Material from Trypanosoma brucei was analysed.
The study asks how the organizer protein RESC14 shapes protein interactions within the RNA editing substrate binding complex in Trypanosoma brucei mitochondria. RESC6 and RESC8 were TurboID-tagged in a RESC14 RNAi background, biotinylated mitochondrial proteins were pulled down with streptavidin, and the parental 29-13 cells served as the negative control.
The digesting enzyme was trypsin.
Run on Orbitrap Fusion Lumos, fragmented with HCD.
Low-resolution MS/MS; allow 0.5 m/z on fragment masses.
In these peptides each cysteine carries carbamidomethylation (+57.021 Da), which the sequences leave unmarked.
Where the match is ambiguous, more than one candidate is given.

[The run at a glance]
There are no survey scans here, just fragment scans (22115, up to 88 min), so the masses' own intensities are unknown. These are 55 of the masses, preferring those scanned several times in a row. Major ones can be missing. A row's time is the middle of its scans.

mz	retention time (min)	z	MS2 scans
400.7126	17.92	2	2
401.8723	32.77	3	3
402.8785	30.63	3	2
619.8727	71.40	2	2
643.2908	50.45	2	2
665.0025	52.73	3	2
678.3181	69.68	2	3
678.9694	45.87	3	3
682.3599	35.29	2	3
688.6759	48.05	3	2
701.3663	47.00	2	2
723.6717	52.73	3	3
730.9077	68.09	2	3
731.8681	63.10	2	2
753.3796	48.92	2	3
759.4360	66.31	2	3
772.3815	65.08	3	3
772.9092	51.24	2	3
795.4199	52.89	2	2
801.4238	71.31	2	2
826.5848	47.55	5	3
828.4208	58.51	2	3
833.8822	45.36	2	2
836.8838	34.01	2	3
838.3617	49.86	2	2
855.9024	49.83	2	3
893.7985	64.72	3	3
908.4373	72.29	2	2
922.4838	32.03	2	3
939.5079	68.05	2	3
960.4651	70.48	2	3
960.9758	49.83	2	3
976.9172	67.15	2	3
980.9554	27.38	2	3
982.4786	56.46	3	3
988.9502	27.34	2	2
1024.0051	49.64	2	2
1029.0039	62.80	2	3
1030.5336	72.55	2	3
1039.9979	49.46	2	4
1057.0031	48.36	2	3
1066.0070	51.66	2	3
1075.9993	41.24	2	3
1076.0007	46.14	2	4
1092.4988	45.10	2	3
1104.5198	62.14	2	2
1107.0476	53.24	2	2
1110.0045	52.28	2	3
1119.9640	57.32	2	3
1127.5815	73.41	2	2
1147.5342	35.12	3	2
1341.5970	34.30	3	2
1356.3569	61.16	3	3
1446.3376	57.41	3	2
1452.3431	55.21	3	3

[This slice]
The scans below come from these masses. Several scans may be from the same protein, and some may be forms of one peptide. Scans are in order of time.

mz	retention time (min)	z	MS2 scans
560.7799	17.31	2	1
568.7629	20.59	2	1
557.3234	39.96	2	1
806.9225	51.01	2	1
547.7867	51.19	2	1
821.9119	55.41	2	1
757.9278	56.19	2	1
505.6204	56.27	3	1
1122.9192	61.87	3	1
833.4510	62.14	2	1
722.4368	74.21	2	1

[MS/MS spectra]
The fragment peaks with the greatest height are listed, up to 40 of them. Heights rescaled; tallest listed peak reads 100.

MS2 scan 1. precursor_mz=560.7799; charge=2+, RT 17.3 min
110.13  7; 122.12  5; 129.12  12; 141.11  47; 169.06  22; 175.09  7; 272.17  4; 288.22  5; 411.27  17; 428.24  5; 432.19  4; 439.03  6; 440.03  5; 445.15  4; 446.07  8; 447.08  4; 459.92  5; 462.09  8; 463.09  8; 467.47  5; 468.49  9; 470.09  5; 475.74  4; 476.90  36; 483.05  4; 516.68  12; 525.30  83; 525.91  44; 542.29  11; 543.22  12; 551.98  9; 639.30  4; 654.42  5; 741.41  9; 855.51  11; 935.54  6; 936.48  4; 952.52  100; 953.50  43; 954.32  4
Annotation:
- y8, 952.52
- y9 2+, 525.30
- a2, 141.11
- y8 M+1, 953.50
- y8 2+, 476.90
- b2, 169.06
- y3, 411.27
- y7, 855.51
- y6, 741.41
- parent-H2O 2+, 551.98
- y1, 175.09
- H immonium, 110.13
- y8-NH3, 935.54
- y5, 654.42
- y7 2+, 428.24
- y8-NH3 M+1, 936.48
Ranking:
#1 APPNSQDHVR | high, 99%

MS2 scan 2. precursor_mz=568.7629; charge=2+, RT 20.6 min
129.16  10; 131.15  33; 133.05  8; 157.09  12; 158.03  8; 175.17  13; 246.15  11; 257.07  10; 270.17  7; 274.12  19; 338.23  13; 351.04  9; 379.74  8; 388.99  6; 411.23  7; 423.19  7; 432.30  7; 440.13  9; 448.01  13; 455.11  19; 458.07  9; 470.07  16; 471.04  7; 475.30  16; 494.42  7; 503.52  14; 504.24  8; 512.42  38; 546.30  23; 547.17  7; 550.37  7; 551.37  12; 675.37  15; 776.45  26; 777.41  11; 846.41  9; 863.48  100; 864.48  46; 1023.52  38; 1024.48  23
Annotation:
- y7, 863.48
- y7 M+1, 864.48
- y8, 1023.52
- y8 2+, 512.42
- y6, 776.45
- y8 M+1, 1024.48
- y4, 546.30
- b2, 274.12
- y3, 475.30
- y5, 675.37
- y1, 175.17
- y2, 338.23
- y1-H2O, 157.09
- y6 M+1, 777.41
- a2, 246.15
- y7-NH3, 846.41
- y6-H2O 2+, 379.74
- y7-H2O 2+, 423.19
- y4 M+1, 547.17
- y7 2+, 432.30
- y6 2+, 388.99
Ranking:
#1 ICSTEAHYR | high, 99%

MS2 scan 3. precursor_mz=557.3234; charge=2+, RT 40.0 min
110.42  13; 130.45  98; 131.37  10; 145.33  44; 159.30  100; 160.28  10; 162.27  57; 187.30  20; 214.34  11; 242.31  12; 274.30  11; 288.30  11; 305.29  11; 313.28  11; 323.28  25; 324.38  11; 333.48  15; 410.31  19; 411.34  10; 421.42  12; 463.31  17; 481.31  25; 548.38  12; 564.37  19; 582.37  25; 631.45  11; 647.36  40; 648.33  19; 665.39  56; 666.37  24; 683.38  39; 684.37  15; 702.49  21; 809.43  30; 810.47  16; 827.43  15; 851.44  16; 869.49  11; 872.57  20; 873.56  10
Annotation:
- y7, 702.49
- y9, 872.57
- y3, 333.48
- parent-H2O 2+, 548.38
- b2, 242.31
- y6, 631.45
- a2, 214.34
- b3, 313.28
- y9 M+1, 873.56
Ranking:
#1 QLAVANAIASR | fairly high, 90%

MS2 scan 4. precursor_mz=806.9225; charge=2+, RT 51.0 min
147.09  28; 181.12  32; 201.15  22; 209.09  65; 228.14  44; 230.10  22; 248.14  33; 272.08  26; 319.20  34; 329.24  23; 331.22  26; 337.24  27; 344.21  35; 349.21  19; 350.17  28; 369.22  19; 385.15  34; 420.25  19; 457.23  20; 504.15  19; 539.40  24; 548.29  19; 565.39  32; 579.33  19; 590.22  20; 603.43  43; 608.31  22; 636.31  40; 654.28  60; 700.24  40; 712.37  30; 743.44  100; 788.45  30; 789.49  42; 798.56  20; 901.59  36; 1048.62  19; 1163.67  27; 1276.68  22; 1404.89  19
Annotation:
- b2, 209.09
- y8, 901.59
- b3-H2O, 319.20
- y2, 248.14
- a2, 181.12
- b5, 565.39
- b6, 712.37
- y1, 147.09
- b3, 337.24
- y10, 1163.67
- y2-H2O, 230.10
- y11, 1276.68
- y12, 1404.89
- y9, 1048.62
- b5-NH3, 548.29
Ranking:
#1 HAQIDFPNTLLDTK | high, 99%

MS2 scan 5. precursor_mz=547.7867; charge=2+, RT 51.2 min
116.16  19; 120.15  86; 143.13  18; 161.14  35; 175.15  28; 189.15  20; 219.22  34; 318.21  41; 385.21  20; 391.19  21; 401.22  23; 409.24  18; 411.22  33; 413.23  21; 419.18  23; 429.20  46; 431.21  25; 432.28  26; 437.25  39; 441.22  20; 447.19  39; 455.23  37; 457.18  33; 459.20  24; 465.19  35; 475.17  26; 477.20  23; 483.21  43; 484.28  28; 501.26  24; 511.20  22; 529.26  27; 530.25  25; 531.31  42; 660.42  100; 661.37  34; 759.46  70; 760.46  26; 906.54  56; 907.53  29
Annotation:
- y5, 660.42
- F immonium, 120.15
- y6, 759.46
- y7, 906.54
- y4, 531.31
- b3-H2O, 318.21
- a2, 161.14
- y5 M+1, 661.37
- y7 M+1, 907.53
- y1, 175.15
- y3, 432.28
- y6 M+1, 760.46
- b2, 189.15
Ranking:
#1 STFVEVWAR | high, 99%

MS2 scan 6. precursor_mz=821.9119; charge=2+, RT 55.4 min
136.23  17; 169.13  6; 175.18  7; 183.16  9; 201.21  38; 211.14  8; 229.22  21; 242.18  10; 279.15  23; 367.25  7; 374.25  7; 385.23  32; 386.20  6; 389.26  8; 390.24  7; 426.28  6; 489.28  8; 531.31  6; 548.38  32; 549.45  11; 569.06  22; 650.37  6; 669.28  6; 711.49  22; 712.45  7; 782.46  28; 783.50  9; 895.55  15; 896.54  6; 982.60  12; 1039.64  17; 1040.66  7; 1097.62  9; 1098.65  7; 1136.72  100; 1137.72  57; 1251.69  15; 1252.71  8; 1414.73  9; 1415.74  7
Annotation:
- y10, 1136.72
- y10 M+1, 1137.72
- a2, 201.21
- y4, 548.38
- y6, 782.46
- y5, 711.49
- y10 2+, 569.06
- b2, 229.22
- y9, 1039.64
- Y immonium, 136.23
- y7, 895.55
- y11, 1251.69
- y8, 982.60
- y4 M+1, 549.45
- y12, 1414.73
- y6 M+1, 783.50
- b2-H2O, 211.14
- b4-H2O, 489.28
- y11 M+1, 1252.71
- y5 M+1, 712.45
- y12 M+1, 1415.74
- y9 M+1, 1040.66
- b3-H2O, 374.25
- y1, 175.18
- y7 M+1, 896.54
- y4-NH3, 531.31
Ranking:
#1 EVYDPGSLAYPLYR | high, 99%

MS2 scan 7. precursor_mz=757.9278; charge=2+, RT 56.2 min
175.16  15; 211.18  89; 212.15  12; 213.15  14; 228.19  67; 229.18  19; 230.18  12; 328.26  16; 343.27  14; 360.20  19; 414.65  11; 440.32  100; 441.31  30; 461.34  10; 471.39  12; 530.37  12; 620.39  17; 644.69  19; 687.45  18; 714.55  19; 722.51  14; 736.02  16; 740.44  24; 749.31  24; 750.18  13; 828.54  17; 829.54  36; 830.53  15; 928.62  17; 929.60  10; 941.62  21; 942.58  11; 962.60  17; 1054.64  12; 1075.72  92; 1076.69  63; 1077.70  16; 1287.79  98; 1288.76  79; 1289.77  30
Annotation:
- b4, 440.32
- y12, 1287.79
- y10, 1075.72
- b2-NH3, 211.18
- y12 M+1, 1288.76
- b2, 228.19
- y10 M+1, 1076.69
- y8, 829.54
- b4 M+1, 441.31
- parent-H2O 2+, 749.31
- b7-NH3, 740.44
- b9, 941.62
- y3, 360.20
- y12 2+, 644.69
- y6, 687.45
- b8, 828.54
- y9, 928.62
- y1, 175.16
- y8 M+1, 830.53
- y3-NH3, 343.27
- y13 2+, 722.51
- b10, 1054.64
- b9 2+, 471.39
- b9 M+1, 942.58
- y4, 461.34
- y9 M+1, 929.60
Ranking:
#1 ARPDFVAALLTQGR | high, 99%

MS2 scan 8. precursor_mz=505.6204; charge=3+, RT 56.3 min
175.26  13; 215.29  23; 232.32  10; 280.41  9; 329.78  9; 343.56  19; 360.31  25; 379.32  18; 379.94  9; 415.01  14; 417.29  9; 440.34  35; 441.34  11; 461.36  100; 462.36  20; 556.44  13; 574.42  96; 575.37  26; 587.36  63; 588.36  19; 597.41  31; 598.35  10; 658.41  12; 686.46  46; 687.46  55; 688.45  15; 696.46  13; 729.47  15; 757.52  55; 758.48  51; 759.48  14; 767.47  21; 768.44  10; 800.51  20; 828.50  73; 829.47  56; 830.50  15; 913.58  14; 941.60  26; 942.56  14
The same neutral mass as scan 7, in a different charge state and at about the same time. The peaks in common include scan 7's b4, b8, b9, y1, y3, y4 and y6.
Annotation:
- y4, 461.36
- y5, 574.42
- b8, 828.50
- b5, 587.36
- b7, 757.52
- y6, 687.46
- b6, 686.46
- b4, 440.34
- b9, 941.60
- y5 M+1, 575.37
- y3, 360.31
- y4 M+1, 462.36
- b5 M+1, 588.36
- b7 2+, 379.32
- y6 M+1, 688.45
- b9 M+1, 942.56
- b8 2+, 415.01
- y1, 175.26
- y5-H2O, 556.44
- a6, 658.41
- b4 M+1, 441.34
- y2, 232.32
- y7 2+, 379.94
Ranking:
#1 ARPDFVAALLTQGR | high, 99%

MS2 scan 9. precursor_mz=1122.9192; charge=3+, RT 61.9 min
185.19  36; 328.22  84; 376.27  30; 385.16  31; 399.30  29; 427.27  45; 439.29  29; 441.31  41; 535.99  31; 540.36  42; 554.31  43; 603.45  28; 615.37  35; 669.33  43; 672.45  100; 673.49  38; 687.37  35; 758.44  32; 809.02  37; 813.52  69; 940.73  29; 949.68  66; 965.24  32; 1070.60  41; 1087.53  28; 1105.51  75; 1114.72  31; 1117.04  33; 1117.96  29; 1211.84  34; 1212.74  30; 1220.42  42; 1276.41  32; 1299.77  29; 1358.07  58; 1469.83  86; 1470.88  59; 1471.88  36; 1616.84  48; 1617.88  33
Annotation:
- y7, 672.45
- b13, 1469.83
- b3, 328.22
- y19 2+, 949.68
- y26 2+, 1358.07
- y16, 1616.84
- b4, 427.27
- y24 2+, 1220.42
- b5, 540.36
- y11, 1070.60
- y7 M+1, 673.49
- y16 2+, 809.02
- a2, 185.19
- y6, 615.37
- parent-H2O 3+, 1117.04
- y16 M+1, 1617.88
- y15 2+, 758.44
- y11 2+, 535.99
- y3, 376.27
- a4, 399.30
- y19-H2O 2+, 940.73
- y13, 1299.77
Ranking:
#1 LVDVLLFQHFGAEPAITDTNDNNGIGPAATKK | fairly high, 90%

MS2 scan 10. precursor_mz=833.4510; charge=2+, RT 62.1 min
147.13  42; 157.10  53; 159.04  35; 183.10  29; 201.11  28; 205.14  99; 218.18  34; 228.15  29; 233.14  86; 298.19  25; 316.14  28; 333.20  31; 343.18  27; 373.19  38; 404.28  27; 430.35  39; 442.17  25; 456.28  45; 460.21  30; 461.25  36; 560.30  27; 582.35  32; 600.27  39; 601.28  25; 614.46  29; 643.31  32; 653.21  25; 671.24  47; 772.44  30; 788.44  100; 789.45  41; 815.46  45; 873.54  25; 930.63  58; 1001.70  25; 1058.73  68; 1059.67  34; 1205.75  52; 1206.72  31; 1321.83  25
Annotation:
- a2, 205.14
- b2, 233.14
- y12, 1058.73
- y10, 930.63
- y13, 1205.75
- y1, 147.13
- y4, 430.35
- b4, 461.25
- y12 M+1, 1059.67
- y2, 218.18
- y13 M+1, 1206.72
- y8, 772.44
- y6, 614.46
- y2-NH3, 201.11
- y9, 873.54
- y11, 1001.70
Ranking:
#1 TMLDFGAGTGTAILVAK | high, 99%

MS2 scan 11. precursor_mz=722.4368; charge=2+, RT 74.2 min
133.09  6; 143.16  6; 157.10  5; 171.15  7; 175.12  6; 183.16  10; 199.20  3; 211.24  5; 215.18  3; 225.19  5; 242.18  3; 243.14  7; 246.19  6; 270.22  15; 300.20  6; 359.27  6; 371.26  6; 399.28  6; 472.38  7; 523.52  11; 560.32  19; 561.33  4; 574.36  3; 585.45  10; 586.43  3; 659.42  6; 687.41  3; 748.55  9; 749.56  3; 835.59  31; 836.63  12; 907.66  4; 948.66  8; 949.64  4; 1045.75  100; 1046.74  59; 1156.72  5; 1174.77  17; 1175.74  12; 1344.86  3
Annotation:
- y9, 1045.75
- y9 M+1, 1046.74
- y7, 835.59
- y10, 1174.77
- b3, 270.22
- y7 M+1, 836.63
- y10 M+1, 1175.74
- y9 2+, 523.52
- y5, 585.45
- y6, 748.55
- y8, 948.66
- y4, 472.38
- b4, 399.28
- a4, 371.26
- y2, 246.19
- y3, 359.27
- y1, 175.12
- b2, 157.10
- y10-H2O, 1156.72
- y8 M+1, 949.64
- y12, 1344.86
- y5 M+1, 586.43
- y6 M+1, 749.56
- a3, 242.18
Ranking:
#1 VGIEPISYLILAR | high, 99%

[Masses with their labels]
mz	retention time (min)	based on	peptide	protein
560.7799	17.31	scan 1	APPNSQDHVR	Tb08.26N11.110
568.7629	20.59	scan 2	ICSTEAHYR	Methyltransferase (Q385R2)
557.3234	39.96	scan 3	QLAVANAIASR	Methyltransferase (Q385R2)
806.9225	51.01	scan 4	HAQIDFPNTLLDTK	Methyltransferase (Q385R2)
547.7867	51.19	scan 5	STFVEVWAR	Methyltransferase (Q385R2)
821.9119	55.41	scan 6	EVYDPGSLAYPLYR	Methyltransferase (Q385R2)
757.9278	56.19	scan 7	ARPDFVAALLTQGR	Tb08.26N11.110
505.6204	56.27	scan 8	ARPDFVAALLTQGR	Tb08.26N11.110
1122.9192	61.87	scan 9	LVDVLLFQHFGAEPAITDTNDNNGIGPAATKK	Tb08.26N11.110
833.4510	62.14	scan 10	TMLDFGAGTGTAILVAK	Methyltransferase (Q385R2)
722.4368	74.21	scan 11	VGIEPISYLILAR	Methyltransferase (Q385R2)

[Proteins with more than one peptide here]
- Scans 1, 7, 8 and 9: 3 peptides of Uncharacterized protein (Tb08.26N11.110, Q582A8). These scans cover residues 9-54 and 127-136 of its 587 residues.
- Scans 2, 3, 4, 5, 6, 10 and 11: 7 peptides of Methyltransferase (Tb11.02.2710, Q385R2). These scans cover residues 234-244, 286-316, 613-630, 636-648 and 897-910 of its 1041 residues.